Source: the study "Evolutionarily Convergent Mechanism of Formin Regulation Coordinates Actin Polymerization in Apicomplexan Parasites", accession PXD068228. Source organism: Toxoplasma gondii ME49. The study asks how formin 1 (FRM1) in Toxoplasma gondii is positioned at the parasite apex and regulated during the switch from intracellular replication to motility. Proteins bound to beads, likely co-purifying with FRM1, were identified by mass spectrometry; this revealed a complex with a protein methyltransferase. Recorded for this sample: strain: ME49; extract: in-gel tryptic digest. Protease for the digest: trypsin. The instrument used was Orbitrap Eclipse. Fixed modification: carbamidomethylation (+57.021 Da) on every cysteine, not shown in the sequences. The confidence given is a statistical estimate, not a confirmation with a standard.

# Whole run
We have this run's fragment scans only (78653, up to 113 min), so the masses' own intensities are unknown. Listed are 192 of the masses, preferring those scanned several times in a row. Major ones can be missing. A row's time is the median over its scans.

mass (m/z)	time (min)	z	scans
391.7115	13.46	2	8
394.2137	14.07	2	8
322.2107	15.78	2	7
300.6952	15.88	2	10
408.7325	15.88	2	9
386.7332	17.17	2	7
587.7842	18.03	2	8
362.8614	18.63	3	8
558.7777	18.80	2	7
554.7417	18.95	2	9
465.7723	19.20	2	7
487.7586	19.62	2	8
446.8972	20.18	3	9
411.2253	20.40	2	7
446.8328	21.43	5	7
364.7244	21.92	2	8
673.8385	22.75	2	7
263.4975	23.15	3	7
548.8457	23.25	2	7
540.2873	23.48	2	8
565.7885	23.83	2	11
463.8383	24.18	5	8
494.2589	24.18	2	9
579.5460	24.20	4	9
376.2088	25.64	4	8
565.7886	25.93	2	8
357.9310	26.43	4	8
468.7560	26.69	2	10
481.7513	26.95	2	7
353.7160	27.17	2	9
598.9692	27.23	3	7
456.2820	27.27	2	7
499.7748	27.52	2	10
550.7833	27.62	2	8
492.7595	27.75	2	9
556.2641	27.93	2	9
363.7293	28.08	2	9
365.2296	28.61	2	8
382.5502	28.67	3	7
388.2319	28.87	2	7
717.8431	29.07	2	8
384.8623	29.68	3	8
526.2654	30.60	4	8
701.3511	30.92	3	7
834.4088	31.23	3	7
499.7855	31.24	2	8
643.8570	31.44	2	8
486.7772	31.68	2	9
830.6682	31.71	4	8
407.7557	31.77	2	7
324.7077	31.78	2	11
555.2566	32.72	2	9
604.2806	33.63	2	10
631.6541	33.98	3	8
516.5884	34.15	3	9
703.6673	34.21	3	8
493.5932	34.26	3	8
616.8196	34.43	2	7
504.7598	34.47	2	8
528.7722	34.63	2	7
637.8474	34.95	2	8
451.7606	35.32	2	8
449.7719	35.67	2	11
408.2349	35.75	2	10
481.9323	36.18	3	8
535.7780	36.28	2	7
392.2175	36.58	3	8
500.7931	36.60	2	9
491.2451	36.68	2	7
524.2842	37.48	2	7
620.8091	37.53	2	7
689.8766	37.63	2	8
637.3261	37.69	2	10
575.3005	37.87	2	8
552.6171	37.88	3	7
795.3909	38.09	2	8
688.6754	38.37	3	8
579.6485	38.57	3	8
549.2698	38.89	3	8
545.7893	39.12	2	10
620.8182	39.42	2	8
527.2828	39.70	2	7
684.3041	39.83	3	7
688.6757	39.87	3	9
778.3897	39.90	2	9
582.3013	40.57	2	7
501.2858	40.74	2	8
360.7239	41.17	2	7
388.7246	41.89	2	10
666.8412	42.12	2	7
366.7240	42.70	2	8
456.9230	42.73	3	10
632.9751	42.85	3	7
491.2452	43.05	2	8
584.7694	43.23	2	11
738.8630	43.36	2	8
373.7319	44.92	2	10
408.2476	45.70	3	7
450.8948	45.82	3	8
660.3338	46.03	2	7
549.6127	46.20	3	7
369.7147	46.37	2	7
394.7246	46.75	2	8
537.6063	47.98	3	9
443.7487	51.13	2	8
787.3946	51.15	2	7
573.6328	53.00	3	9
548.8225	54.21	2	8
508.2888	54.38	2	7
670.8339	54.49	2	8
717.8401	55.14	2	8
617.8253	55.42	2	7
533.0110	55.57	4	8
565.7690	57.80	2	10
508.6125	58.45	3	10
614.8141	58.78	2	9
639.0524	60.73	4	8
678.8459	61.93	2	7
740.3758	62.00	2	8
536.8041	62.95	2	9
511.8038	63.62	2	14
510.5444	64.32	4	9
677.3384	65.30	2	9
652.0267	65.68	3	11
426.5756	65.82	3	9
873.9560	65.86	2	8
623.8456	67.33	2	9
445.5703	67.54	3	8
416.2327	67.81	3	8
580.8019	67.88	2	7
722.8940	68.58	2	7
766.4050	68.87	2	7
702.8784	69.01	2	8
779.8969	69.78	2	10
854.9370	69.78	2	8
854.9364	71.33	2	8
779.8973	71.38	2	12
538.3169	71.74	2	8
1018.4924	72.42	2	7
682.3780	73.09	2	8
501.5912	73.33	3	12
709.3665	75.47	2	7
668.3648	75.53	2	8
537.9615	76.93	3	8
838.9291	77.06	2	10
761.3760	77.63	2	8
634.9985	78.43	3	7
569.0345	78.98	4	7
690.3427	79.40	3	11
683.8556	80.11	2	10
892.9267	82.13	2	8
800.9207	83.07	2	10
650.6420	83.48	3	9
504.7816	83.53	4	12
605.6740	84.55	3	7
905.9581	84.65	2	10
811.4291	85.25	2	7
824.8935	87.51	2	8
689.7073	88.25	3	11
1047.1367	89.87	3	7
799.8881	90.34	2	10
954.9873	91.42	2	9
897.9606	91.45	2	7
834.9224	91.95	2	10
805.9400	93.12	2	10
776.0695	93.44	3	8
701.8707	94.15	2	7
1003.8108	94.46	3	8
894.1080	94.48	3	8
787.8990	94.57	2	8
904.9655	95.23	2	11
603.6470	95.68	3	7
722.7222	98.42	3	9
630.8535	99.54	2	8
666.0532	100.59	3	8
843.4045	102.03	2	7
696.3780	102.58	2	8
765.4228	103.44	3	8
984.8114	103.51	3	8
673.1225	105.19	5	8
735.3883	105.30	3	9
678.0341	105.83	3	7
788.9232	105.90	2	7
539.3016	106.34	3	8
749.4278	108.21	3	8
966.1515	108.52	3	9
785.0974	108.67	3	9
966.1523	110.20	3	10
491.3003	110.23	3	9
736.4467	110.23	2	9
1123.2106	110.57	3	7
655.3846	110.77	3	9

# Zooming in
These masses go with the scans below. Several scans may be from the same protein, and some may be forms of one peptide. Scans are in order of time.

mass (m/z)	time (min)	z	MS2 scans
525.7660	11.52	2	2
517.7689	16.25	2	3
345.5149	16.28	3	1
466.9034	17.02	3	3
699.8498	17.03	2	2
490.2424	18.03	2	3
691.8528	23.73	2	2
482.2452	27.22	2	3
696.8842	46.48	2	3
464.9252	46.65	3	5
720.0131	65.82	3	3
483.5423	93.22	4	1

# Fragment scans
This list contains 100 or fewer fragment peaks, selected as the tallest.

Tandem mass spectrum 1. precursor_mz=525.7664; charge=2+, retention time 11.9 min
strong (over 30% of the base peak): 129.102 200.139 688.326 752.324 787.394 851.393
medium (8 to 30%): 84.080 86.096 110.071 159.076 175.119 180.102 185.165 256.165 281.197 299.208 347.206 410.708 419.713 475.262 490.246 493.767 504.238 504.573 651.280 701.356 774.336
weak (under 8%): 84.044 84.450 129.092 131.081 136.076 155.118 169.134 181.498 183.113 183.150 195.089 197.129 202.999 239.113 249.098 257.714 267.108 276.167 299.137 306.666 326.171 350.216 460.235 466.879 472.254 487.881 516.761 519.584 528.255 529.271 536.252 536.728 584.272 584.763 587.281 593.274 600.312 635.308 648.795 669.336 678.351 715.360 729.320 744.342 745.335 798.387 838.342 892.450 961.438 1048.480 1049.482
Assignments:
  175.119 y(1) +R
  536.252 y(4) +DM[Oxidation]V
  651.280 y(5) +D
  752.324 y(6) +T
  851.393 y(7) +V
  490.246 y(8)^2+ +K
  200.139 b(2) +AK
  299.208 b(3) +V
  472.254 y(4)-64
  587.281 y(5)-64
  688.326 y(6)-64
  787.394 y(7)-64
  183.113 b(2)-17
  281.197 b(3)-18
  493.767 p-64^2+
  516.761 p-18^2+
  84.080 immonium K-17
Putative peptide: AKVTDDM[Oxidation]VR 99%
From: Tryptophan--tRNA ligase, cytoplasmic (TGME49_288360, A0A125YPR4)

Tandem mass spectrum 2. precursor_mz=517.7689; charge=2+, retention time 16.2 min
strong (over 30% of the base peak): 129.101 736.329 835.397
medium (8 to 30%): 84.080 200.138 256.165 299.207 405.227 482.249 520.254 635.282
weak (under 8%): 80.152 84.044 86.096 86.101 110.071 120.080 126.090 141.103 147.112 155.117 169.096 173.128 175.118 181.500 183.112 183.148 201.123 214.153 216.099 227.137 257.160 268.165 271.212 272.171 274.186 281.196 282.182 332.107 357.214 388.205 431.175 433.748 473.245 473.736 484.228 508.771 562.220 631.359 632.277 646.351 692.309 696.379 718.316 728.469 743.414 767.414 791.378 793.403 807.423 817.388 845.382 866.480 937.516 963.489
Relative to scan 1, this peptide measures about 15.99 Da lighter. Shared peaks include scan 1's b(2), b(3) and y(1). Moved by the same mass, divided by the ion's charge: scan 1's y(4) to 520.254, y(5) to 635.282, y(6) to 736.329, y(7) to 835.397, y(8)^2+ to 482.249.
Assignments:
  175.118 y(1) +R
  274.186 y(2) +V
  405.227 y(3) +M
  520.254 y(4) +D
  635.282 y(5) +D
  736.329 y(6) +T
  835.397 y(7) +V
  963.489 y(8) +K
  482.249 y(8)^2+
  200.138 b(2) +AK
  299.207 b(3) +V
  257.160 y(2)-17
  388.205 y(3)-17
  718.316 y(6)-18
  817.388 y(7)-18
  473.245 y(8)-18^2+
  473.736 y(8)-17^2+
  183.112 b(2)-17
  281.196 b(3)-18
  282.182 b(3)-17
  271.212 a(3)
  173.128 int. VT-28
  201.123 int. VT
  332.107 int. TDD
  431.175 int. VTDD
  84.080 immonium K-17
Putative peptide: AKVTDDMVR 99%
From: Tryptophan--tRNA ligase, cytoplasmic (TGME49_288360, A0A125YPR4)

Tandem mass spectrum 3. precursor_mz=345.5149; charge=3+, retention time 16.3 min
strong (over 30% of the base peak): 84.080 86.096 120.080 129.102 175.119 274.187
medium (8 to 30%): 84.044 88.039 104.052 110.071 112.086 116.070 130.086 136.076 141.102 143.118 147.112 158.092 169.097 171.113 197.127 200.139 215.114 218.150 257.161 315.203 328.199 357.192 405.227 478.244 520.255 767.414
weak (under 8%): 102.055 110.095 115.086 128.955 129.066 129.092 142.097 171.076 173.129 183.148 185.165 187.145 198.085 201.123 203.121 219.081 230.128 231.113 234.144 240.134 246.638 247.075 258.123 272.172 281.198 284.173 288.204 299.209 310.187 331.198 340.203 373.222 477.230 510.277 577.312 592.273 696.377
Same neutral mass as scan 2, in a different charge state and at about the same time. Recurring here: scan 2's b(2), b(3), y(1), y(2), y(3) and y(4).
Assignments:
  175.119 y(1) +R
  274.187 y(2) +V
  405.227 y(3) +M
  520.255 y(4) +D
  200.139 b(2) +AK
  299.209 b(3) +V
  158.092 y(1)-17
  257.161 y(2)-17
  281.198 b(3)-18
  141.102 b(3)-18^2+
  84.080 immonium K-17
  88.039 immonium D
  104.052 immonium M
  112.086 immonium R-17
Putative peptide: AKVTDDMVR 99%
From: Tryptophan--tRNA ligase, cytoplasmic (TGME49_288360, A0A125YPR4)

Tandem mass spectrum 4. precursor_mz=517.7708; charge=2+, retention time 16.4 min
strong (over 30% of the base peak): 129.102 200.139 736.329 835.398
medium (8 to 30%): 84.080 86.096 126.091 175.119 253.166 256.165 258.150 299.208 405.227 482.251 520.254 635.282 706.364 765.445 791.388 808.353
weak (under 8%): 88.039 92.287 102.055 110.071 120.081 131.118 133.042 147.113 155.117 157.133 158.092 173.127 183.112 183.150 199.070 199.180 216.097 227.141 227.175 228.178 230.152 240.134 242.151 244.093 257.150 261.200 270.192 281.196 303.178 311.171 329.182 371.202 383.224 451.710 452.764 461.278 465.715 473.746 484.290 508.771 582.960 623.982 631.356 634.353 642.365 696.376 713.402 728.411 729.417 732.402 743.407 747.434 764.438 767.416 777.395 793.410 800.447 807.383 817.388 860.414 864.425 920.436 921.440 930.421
Same precursor as scan 2 and at about the same time. Shared peaks include that scan's b(3), y(1), y(3), y(4), y(5), y(6), y(7) and y(8)^2+.
Assignments:
  175.119 y(1) +R
  405.227 y(3) +MV
  520.254 y(4) +D
  635.282 y(5) +D
  736.329 y(6) +T
  835.398 y(7) +V
  482.251 y(8)^2+ +K
  200.139 b(2) +AK
  299.208 b(3) +V
  860.414 b(8)
  158.092 y(1)-17
  817.388 y(7)-18
  183.112 b(2)-17
  281.196 b(3)-18
  383.224 b(4)-17
  84.080 immonium K-17
  88.039 immonium D
Putative peptide: AKVTDDMVR 99%
From: Tryptophan--tRNA ligase, cytoplasmic (TGME49_288360, A0A125YPR4)

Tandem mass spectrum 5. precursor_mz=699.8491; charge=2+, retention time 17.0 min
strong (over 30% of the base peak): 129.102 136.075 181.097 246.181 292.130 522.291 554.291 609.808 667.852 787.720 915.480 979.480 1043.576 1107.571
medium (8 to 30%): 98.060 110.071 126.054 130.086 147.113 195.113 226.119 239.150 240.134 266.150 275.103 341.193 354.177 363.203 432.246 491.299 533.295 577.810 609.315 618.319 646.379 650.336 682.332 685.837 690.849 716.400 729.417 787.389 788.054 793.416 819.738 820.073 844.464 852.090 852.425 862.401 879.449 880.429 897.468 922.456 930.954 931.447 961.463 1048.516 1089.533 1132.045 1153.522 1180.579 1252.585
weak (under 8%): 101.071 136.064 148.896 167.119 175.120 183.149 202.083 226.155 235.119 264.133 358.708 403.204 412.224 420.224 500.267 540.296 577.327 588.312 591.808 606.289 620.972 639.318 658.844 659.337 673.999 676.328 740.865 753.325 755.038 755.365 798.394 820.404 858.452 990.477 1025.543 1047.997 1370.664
Assignments:
  147.113 y(1) +K
  246.181 y(2) +V
  432.246 y(4) +GE
  533.295 y(5) +T
  646.379 y(6) +L
  793.416 y(7) +M[Oxidation]
  922.456 y(8) +E
  979.480 y(9) +G
  1107.571 y(10) +K
  554.291 y(10)^2+
  618.319 y(11)^2+ +Q
  292.130 b(2) +YQ
  420.224 b(3) +K
  606.289 b(5) +GE
  753.325 b(6) +M[Oxidation]
  1153.522 b(10)
  1252.585 b(11) +V
  129.102 y(1)-18
  130.086 y(1)-17
  729.417 y(7)-64
  858.452 y(8)-64
  915.480 y(9)-64
  961.463 y(9)-18
  1043.576 y(10)-64
  522.291 y(10)-64^2+
  609.315 y(11)-18^2+
  609.808 y(11)-17^2+
  275.103 b(2)-17
  264.133 a(2)
  667.852 p-64^2+
  690.849 p-18^2+
  101.071 immonium Q
  136.075 immonium Y
Putative peptide: YQKGEM[Oxidation]LTGEVK 99%
From: Tryptophan--tRNA ligase, cytoplasmic (TGME49_288360, A0A125YPR4)

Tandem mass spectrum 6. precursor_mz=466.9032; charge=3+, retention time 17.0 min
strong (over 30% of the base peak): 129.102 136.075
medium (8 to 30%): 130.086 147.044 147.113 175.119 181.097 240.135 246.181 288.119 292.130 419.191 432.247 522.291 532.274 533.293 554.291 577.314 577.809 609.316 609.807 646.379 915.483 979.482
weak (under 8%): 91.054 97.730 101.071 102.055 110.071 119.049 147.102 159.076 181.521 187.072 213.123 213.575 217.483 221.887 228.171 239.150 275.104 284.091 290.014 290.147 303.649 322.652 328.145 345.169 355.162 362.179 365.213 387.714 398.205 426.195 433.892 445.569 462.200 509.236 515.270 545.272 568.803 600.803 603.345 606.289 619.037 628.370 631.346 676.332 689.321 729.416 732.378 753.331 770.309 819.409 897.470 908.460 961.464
The same neutral mass as scan 5, in a different charge state and at about the same time. Shared peaks include that scan's b(6), y(1), y(2), y(4), y(5), y(6), y(9) and y(10)^2+.
Assignments:
  147.113 y(1) +K
  246.181 y(2) +V
  432.247 y(4) +GE
  533.293 y(5) +T
  646.379 y(6) +L
  979.482 y(9) +GEM[Oxidation]
  554.291 y(10)^2+ +K
  292.130 b(2) +YQ
  606.289 b(5) +KGE
  303.649 b(5)^2+
  753.331 b(6) +M[Oxidation]
  129.102 y(1)-18
  130.086 y(1)-17
  228.171 y(2)-18
  628.370 y(6)-18
  729.416 y(7)-64
  915.483 y(9)-64
  961.464 y(9)-18
  522.291 y(10)-64^2+
  609.316 y(11)-18^2+
  609.807 y(11)-17^2+
  275.104 b(2)-17
  445.569 p-64^3+
  159.076 int. TG
  187.072 int. GE
  288.119 int. TGE
  462.200 int. KGEM[Oxidation]
  101.071 immonium Q
  102.055 immonium E
  136.075 immonium Y
Putative peptide: YQKGEM[Oxidation]LTGEVK 99%
From: Tryptophan--tRNA ligase, cytoplasmic (TGME49_288360, A0A125YPR4)

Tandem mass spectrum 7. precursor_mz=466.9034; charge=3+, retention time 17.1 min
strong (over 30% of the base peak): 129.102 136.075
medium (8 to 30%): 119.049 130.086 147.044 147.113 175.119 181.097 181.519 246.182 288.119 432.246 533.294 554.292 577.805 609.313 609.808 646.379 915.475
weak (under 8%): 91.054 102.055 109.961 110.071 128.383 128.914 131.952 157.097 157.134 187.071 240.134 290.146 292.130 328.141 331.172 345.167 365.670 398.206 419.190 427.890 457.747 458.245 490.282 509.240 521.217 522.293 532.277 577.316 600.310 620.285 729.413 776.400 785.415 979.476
The same precursor as scan 6 and at about the same time. The peaks in common include that scan's b(2), y(1), y(2), y(4), y(5), y(6), y(9) and y(10)^2+.
Assignments:
  147.113 y(1) +K
  246.182 y(2) +V
  432.246 y(4) +GE
  533.294 y(5) +T
  646.379 y(6) +L
  979.476 y(9) +GEM[Oxidation]
  554.292 y(10)^2+ +K
  292.130 b(2) +YQ
  129.102 y(1)-18
  130.086 y(1)-17
  729.413 y(7)-64
  915.475 y(9)-64
  522.293 y(10)-64^2+
  609.313 y(11)-18^2+
  609.808 y(11)-17^2+
  187.071 int. GE
  288.119 int. TGE
  102.055 immonium E
  136.075 immonium Y
Putative peptide: YQKGEM[Oxidation]LTGEVK 99%
From: Tryptophan--tRNA ligase, cytoplasmic (TGME49_288360, A0A125YPR4)

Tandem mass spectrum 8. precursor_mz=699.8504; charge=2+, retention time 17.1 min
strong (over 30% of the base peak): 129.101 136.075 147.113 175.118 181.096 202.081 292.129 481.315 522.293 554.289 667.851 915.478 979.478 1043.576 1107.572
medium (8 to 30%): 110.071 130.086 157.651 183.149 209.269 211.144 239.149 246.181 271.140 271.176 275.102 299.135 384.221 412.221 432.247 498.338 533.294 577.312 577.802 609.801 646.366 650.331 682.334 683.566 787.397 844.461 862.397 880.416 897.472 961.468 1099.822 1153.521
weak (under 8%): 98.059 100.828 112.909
The same neutral mass as scan 6, at another charge and at about the same time. The peaks in common include scan 6's b(2), y(1), y(2), y(4), y(5), y(9) and y(10)^2+.
Assignments:
  147.113 y(1) +K
  246.181 y(2) +V
  432.247 y(4) +GE
  533.294 y(5) +T
  979.478 y(9)
  1107.572 y(10) +K
  554.289 y(10)^2+
  292.129 b(2) +YQ
  1153.521 b(10)
  129.101 y(1)-18
  130.086 y(1)-17
  915.478 y(9)-64
  961.468 y(9)-18
  1043.576 y(10)-64
  522.293 y(10)-64^2+
  609.801 y(11)-17^2+
  275.102 b(2)-17
  667.851 p-64^2+
  136.075 immonium Y
Putative peptide: YQKGEM[Oxidation]LTGEVK 99%
From: Tryptophan--tRNA ligase, cytoplasmic (TGME49_288360, A0A125YPR4)

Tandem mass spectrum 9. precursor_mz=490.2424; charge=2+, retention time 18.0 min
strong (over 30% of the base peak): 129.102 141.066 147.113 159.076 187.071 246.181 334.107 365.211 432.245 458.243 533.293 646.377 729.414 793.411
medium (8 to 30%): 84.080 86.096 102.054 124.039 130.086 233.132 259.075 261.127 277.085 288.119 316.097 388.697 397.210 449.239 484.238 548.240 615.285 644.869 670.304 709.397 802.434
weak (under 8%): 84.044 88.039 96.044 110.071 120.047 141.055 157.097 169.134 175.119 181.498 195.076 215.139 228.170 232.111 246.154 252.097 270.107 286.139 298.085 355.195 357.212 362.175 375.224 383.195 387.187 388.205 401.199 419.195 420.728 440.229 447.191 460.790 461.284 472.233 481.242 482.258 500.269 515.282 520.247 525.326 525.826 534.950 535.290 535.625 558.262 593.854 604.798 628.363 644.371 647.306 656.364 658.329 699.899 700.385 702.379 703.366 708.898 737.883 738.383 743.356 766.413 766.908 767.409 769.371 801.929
Relative to scan 5, this peptide measures about 419.21 Da lighter. The peaks in common include scan 5's y(1), y(2), y(4), y(5), y(6) and y(7). Shifted by that mass: scan 5's b(5) to 187.071 (b(2) here), b(6) to 334.107 (b(3) here).
Assignments:
  147.113 y(1) +K
  246.181 y(2) +V
  375.224 y(3) +E
  432.245 y(4) +G
  533.293 y(5) +T
  646.377 y(6) +L
  793.411 y(7) +M[Oxidation]
  397.210 y(7)^2+
  187.071 b(2) +GE
  334.107 b(3) +M[Oxidation]
  447.191 b(4) +L
  548.240 b(5) +T
  129.102 y(1)-18
  130.086 y(1)-17
  228.170 y(2)-18
  357.212 y(3)-18
  515.282 y(5)-18
  628.363 y(6)-18
  729.414 y(7)-64
  365.211 y(7)-64^2+
  388.205 y(7)-18^2+
  388.697 y(7)-17^2+
  270.107 b(3)-64
  316.097 b(3)-18
  383.195 b(4)-64
  484.238 b(5)-64
  670.304 b(7)-64
  769.371 b(8)-64
  159.076 a(2)
  419.195 a(4)
  520.247 a(5)
  458.243 p-64^2+
  481.242 p-18^2+
  215.139 int. LT
  233.132 int. M[Oxidation]L-28
  259.075 int. EM[Oxidation]-18
  261.127 int. M[Oxidation]L
  277.085 int. EM[Oxidation]
  286.139 int. GEV
  288.119 int. TGE
  362.175 int. M[Oxidation]LT
  387.187 int. TGEV
  84.044 immonium E-18
  84.080 immonium K-17
  86.096 immonium L/I
  102.054 immonium E
Putative peptide: GEM[Oxidation]LTGEVK 99%
From: Tryptophan--tRNA ligase, cytoplasmic (TGME49_288360, A0A125YPR4)

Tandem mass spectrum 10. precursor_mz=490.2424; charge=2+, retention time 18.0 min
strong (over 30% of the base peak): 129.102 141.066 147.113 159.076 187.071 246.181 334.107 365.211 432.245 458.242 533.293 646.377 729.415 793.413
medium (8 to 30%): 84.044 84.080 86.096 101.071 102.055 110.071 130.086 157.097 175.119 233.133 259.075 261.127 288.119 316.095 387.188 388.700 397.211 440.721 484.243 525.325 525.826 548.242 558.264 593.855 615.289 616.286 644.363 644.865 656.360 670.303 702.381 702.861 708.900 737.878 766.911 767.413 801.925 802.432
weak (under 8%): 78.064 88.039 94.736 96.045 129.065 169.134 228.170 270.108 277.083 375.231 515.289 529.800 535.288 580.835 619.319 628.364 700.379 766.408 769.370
The same precursor as scan 9 and at about the same time. Recurring here: that scan's b(5), y(1), y(2), y(4), y(5), y(6), y(7) and y(7)^2+.
Assignments:
  147.113 y(1) +K
  246.181 y(2) +V
  432.245 y(4) +GE
  533.293 y(5) +T
  646.377 y(6) +L
  793.413 y(7) +M[Oxidation]
  397.211 y(7)^2+
  187.071 b(2) +GE
  334.107 b(3) +M[Oxidation]
  548.242 b(5) +LT
  129.102 y(1)-18
  130.086 y(1)-17
  228.170 y(2)-18
  628.364 y(6)-18
  729.415 y(7)-64
  365.211 y(7)-64^2+
  388.700 y(7)-17^2+
  270.108 b(3)-64
  316.095 b(3)-18
  484.243 b(5)-64
  670.303 b(7)-64
  769.370 b(8)-64
  159.076 a(2)
  458.242 p-64^2+
  233.133 int. M[Oxidation]L-28
  259.075 int. EM[Oxidation]-18
  261.127 int. M[Oxidation]L
  277.083 int. EM[Oxidation]
  288.119 int. TGE
  387.188 int. TGEV
  84.044 immonium E-18
  84.080 immonium K-17
  86.096 immonium L/I
  102.055 immonium E
Putative peptide: GEM[Oxidation]LTGEVK 99%
From: Tryptophan--tRNA ligase, cytoplasmic (TGME49_288360, A0A125YPR4)

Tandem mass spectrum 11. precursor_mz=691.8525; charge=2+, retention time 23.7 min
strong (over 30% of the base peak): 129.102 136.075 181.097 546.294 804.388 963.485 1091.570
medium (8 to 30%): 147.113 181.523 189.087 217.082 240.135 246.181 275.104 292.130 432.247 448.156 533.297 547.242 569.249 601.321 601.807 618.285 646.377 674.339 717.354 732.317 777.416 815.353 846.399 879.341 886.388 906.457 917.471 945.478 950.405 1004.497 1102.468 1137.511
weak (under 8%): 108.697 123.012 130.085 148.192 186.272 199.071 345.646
Relative to scan 5, this peptide measures about 15.99 Da lighter. Recurring here: scan 5's b(2), y(1), y(2), y(4), y(5) and y(6). Shifted by that mass: that scan's b(10) to 1137.511, y(7) to 777.416, y(8) to 906.457, y(9) to 963.485, y(10) to 1091.570.
Assignments:
  147.113 y(1) +K
  246.181 y(2) +V
  432.247 y(4) +GE
  533.297 y(5) +T
  646.377 y(6) +L
  777.416 y(7) +M
  906.457 y(8) +E
  963.485 y(9) +G
  1091.570 y(10) +K
  546.294 y(10)^2+
  292.130 b(2) +YQ
  1137.511 b(10)
  129.102 y(1)-18
  130.085 y(1)-17
  945.478 y(9)-18
  601.321 y(11)-18^2+
  601.807 y(11)-17^2+
  275.104 b(2)-17
  136.075 immonium Y
Putative peptide: YQKGEMLTGEVK 99%
From: Tryptophan--tRNA ligase, cytoplasmic (TGME49_288360, A0A125YPR4)

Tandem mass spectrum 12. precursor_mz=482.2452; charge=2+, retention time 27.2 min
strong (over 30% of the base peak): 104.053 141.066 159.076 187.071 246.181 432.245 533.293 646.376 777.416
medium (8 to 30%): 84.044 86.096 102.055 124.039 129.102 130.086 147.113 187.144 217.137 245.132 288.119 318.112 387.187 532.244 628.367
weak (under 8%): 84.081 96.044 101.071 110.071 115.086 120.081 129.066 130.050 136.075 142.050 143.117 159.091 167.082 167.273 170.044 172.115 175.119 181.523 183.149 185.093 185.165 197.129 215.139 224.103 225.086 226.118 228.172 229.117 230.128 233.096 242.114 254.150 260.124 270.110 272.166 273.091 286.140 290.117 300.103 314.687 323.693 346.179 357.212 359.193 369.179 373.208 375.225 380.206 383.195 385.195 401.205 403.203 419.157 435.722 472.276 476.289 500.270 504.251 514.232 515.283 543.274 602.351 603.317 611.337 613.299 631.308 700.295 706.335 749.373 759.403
Relative to scan 9, the neutral mass is about 15.99 Da lighter. Recurring here: scan 9's b(2), y(1), y(2), y(3), y(4), y(5) and y(6). Shifted by that mass: scan 9's b(3) to 318.112, b(5) to 532.244, y(7) to 777.416.
Assignments:
  147.113 y(1) +K
  246.181 y(2) +V
  375.225 y(3) +E
  432.245 y(4) +G
  533.293 y(5) +T
  646.376 y(6) +L
  323.693 y(6)^2+
  777.416 y(7) +M
  187.071 b(2) +GE
  318.112 b(3) +M
  532.244 b(5) +LT
  129.102 y(1)-18
  130.086 y(1)-17
  228.172 y(2)-18
  357.212 y(3)-18
  515.283 y(5)-18
  628.367 y(6)-18
  314.687 y(6)-18^2+
  759.403 y(7)-18
  380.206 y(7)-18^2+
  300.103 b(3)-18
  514.232 b(5)-18
  700.295 b(7)-18
  159.076 a(2)
  290.117 a(3)
  504.251 a(5)
  187.144 int. LT-28
  197.129 int. LT-18
  215.139 int. LT
  217.137 int. ML-28
  229.117 int. EV
  245.132 int. ML
  270.110 int. TGE-18
  286.140 int. GEV
  288.119 int. TGE
  346.179 int. MLT
  387.187 int. TGEV
  401.205 int. LTGE
  403.203 int. MLTG
  84.044 immonium E-18
  84.081 immonium K-17
  86.096 immonium L/I
  102.055 immonium E
  104.053 immonium M
Putative peptide: GEMLTGEVK 99%
From: Tryptophan--tRNA ligase, cytoplasmic (TGME49_288360, A0A125YPR4)

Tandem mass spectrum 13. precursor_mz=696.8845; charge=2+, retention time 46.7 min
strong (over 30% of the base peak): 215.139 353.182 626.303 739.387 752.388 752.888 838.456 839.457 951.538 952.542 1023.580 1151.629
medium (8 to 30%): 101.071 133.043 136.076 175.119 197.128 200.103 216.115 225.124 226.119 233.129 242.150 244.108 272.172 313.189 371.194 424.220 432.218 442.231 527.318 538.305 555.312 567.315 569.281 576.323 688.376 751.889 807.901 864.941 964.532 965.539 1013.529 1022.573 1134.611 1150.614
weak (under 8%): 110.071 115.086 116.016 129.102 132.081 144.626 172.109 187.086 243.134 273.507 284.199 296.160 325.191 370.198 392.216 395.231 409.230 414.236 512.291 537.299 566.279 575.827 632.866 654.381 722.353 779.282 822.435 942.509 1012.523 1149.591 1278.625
Assignments:
  175.119 y(1) +R
  432.218 y(3) +QE
  569.281 y(4) +H
  626.303 y(5) +G
  739.387 y(6) +L
  370.198 y(6)^2+
  838.456 y(7) +V
  951.538 y(8) +L
  1022.573 y(9) +A
  575.827 y(10)^2+ +Q
  243.134 b(2) +EL
  371.194 b(3) +Q
  442.231 b(4) +A
  555.312 b(5) +L
  654.381 b(6) +V
  722.353 y(6)-17
  567.315 y(10)-17^2+
  225.124 b(2)-18
  353.182 b(3)-18
  424.220 b(4)-18
  537.299 b(5)-18
  215.139 a(2)
  414.236 a(4)
  527.318 a(5)
  688.376 p-17^2+
  172.109 int. QA-28
  200.103 int. QA
  242.150 int. LQ
  284.199 int. ALV
  313.189 int. LQA
  101.071 immonium Q
  110.071 immonium H
Putative peptide: ELQALVLGHQER 99%
From: Tryptophan--tRNA ligase, cytoplasmic (TGME49_288360, A0A125YPR4)

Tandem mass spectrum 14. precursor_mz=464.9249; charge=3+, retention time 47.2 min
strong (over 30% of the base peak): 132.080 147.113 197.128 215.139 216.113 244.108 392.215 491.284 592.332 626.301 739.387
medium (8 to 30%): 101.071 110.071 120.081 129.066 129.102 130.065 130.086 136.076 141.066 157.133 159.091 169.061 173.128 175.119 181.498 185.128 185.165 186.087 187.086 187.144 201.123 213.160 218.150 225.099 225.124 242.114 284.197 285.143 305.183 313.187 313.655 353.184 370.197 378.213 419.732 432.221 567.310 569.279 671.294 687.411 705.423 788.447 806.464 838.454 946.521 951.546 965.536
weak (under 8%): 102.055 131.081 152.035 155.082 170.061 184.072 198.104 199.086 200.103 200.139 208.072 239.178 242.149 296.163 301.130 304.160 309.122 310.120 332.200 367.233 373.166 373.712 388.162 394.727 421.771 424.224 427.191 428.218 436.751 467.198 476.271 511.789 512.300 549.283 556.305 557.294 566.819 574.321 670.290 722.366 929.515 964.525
The same neutral mass as scan 13, in a different charge state and at about the same time. Shared peaks include that scan's y(1), y(3), y(4), y(5), y(6), y(6)^2+, y(7) and y(8).
Assignments:
  175.119 y(1) +R
  304.160 y(2) +E
  432.221 y(3) +Q
  569.279 y(4) +H
  285.143 y(4)^2+
  626.301 y(5) +G
  313.655 y(5)^2+
  739.387 y(6) +L
  370.197 y(6)^2+
  838.454 y(7) +V
  419.732 y(7)^2+
  951.546 y(8) +L
  476.271 y(8)^2+
  511.789 y(9)^2+ +A
  722.366 y(6)-17
  566.819 y(10)-18^2+
  567.310 y(10)-17^2+
  225.124 b(2)-18
  353.184 b(3)-18
  424.224 b(4)-18
  102.055 a(1)
  215.139 a(2)
  284.197 int. ALV
  313.187 int. LQA
  101.071 immonium Q
  110.071 immonium H
Putative peptide: ELQALVLGHQER 99%
From: Tryptophan--tRNA ligase, cytoplasmic (TGME49_288360, A0A125YPR4)

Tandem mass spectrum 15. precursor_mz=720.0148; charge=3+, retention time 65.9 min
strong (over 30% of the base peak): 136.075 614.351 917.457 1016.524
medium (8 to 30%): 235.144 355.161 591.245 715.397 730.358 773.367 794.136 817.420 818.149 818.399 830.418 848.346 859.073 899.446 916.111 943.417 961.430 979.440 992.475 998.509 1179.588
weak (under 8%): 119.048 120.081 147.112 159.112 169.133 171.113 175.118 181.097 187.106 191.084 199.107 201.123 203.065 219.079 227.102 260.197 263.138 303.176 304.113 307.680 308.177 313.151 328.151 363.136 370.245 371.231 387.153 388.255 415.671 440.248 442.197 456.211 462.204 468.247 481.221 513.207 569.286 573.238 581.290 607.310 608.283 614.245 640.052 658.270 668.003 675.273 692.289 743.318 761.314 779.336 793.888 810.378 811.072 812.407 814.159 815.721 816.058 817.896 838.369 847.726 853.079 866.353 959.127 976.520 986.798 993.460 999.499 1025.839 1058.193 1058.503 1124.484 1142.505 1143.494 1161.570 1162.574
Assignments:
  147.112 y(1) +K
  260.197 y(2) +I
  388.255 y(3) +Q
  614.351 y(5) +PE
  307.680 y(5)^2+
  715.397 y(6) +T
  830.418 y(7) +D
  917.457 y(8) +S
  1016.524 y(9) +V
  1179.588 y(10) +Y
  219.079 b(2) +MS
  363.136 b(4) +GS
  462.204 b(5) +V
  591.245 b(6) +E
  692.289 b(7) +T
  866.353 b(9) +SS
  979.440 b(10) +I
  1142.505 b(11) +Y
  370.245 y(3)-18
  371.231 y(3)-17
  812.407 y(7)-18
  899.446 y(8)-18
  998.509 y(9)-18
  999.499 y(9)-17
  1161.570 y(10)-18
  1162.574 y(10)-17
  581.290 y(10)-18^2+
  573.238 b(6)-18
  761.314 b(8)-18
  848.346 b(9)-18
  961.430 b(10)-18
  1124.484 b(11)-18
  191.084 a(2)
  159.112 int. SV-28
  171.113 int. TP-28
  181.097 int. TP-18
  187.106 int. SV
  199.107 int. TP
  201.123 int. SI
  203.065 int. SD
  227.102 int. PE
  235.144 int. YV-28
  263.138 int. YV
  304.113 int. SDT
  328.151 int. TPE
  355.161 int. PEQ
  456.211 int. TPEQ
  468.247 int. PEQI
  136.075 immonium Y
Putative peptide: MSGSVETSSIYVSDTPEQIK 99%
From: Tryptophan--tRNA ligase, cytoplasmic (TGME49_288360, A0A125YPR4)

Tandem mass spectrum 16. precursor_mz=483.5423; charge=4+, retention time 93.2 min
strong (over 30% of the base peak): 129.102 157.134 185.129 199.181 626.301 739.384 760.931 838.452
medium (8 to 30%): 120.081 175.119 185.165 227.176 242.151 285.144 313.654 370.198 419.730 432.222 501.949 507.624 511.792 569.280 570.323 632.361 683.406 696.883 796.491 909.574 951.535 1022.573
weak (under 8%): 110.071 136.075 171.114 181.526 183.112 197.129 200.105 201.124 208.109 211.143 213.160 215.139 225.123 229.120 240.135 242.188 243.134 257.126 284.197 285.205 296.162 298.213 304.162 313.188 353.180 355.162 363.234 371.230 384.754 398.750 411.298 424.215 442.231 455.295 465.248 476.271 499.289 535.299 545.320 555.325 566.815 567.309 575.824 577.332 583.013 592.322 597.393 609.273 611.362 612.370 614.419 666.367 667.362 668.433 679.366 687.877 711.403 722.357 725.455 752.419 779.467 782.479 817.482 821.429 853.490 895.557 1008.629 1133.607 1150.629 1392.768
Against scan 13, this peptide measures about 538.39 Da heavier. The peaks in common include that scan's y(4), y(5), y(6), y(6)^2+, y(7), y(8), y(9) and y(10)^2+. Shifted by that mass: scan 13's b(3) to 909.574 (b(8) here).
Assignments:
  175.119 y(1) +R
  304.162 y(2) +E
  432.222 y(3) +Q
  569.280 y(4) +H
  285.144 y(4)^2+
  626.301 y(5) +G
  313.654 y(5)^2+
  739.384 y(6) +L
  370.198 y(6)^2+
  838.452 y(7) +V
  419.730 y(7)^2+
  951.535 y(8) +L
  476.271 y(8)^2+
  1022.573 y(9) +A
  511.792 y(9)^2+
  1150.629 y(10) +Q
  575.824 y(10)^2+
  632.361 y(11)^2+ +L
  1392.768 y(12) +E
  696.883 y(12)^2+
  760.931 y(13)^2+ +K
  507.624 y(13)^3+
  817.482 y(14)^2+ +I
  545.320 y(14)^3+
  583.013 y(15)^3+ +L
  185.129 b(2) +AI
  298.213 b(3) +L
  411.298 b(4) +I
  668.433 b(6) +KE
  909.574 b(8) +LQ
  455.295 b(8)^2+
  609.273 y(5)-17
  722.357 y(6)-17
  821.429 y(7)-17
  1133.607 y(10)-17
  566.815 y(10)-18^2+
  567.309 y(10)-17^2+
  687.877 y(12)-18^2+
  752.419 y(13)-17^2+
  157.134 a(2)
  171.114 int. LG
  185.165 int. LV-28
  199.181 int. IL-28
  200.105 int. QA
  213.160 int. LV
  215.139 int. EL-28
  225.123 int. EL-18
  227.176 int. IL
  242.151 int. LQ
  242.188 int. IK
  243.134 int. EL
  284.197 int. ALV
  313.188 int. LQA
  371.230 int. IKE
  442.231 int. ELQA
  499.289 int. KELQ
  110.071 immonium H
Putative peptide: AILIKELQALVLGHQER 99%
From: Tryptophan--tRNA ligase, cytoplasmic (TGME49_288360, A0A125YPR4)

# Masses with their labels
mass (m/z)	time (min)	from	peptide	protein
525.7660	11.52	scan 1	AKVTDDM[Oxidation]VR	Tryptophan--tRNA ligase, cytoplasmic (A0A125YPR4)
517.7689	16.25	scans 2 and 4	AKVTDDMVR	Tryptophan--tRNA ligase, cytoplasmic (A0A125YPR4)
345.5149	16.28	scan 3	AKVTDDMVR	Tryptophan--tRNA ligase, cytoplasmic (A0A125YPR4)
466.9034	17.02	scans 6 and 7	YQKGEM[Oxidation]LTGEVK	Tryptophan--tRNA ligase, cytoplasmic (A0A125YPR4)
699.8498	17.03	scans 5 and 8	YQKGEM[Oxidation]LTGEVK	Tryptophan--tRNA ligase, cytoplasmic (A0A125YPR4)
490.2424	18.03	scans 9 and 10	GEM[Oxidation]LTGEVK	Tryptophan--tRNA ligase, cytoplasmic (A0A125YPR4)
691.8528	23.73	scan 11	YQKGEMLTGEVK	Tryptophan--tRNA ligase, cytoplasmic (A0A125YPR4)
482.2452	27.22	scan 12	GEMLTGEVK	Tryptophan--tRNA ligase, cytoplasmic (A0A125YPR4)
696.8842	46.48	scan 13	ELQALVLGHQER	Tryptophan--tRNA ligase, cytoplasmic (A0A125YPR4)
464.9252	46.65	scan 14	ELQALVLGHQER	Tryptophan--tRNA ligase, cytoplasmic (A0A125YPR4)
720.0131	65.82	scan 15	MSGSVETSSIYVSDTPEQIK	Tryptophan--tRNA ligase, cytoplasmic (A0A125YPR4)
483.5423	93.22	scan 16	AILIKELQALVLGHQER	Tryptophan--tRNA ligase, cytoplasmic (A0A125YPR4)

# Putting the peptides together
- Scans 1, 2, 3, 4, 5, 6, 7, 8, 9, 10, 11, 12, 13, 14, 15 and 16: 6 peptides of Tryptophan--tRNA ligase, cytoplasmic (TGME49_288360, A0A125YPR4). These scans cover residues 566-585, 636-664 and 666-674 of its 689 residues.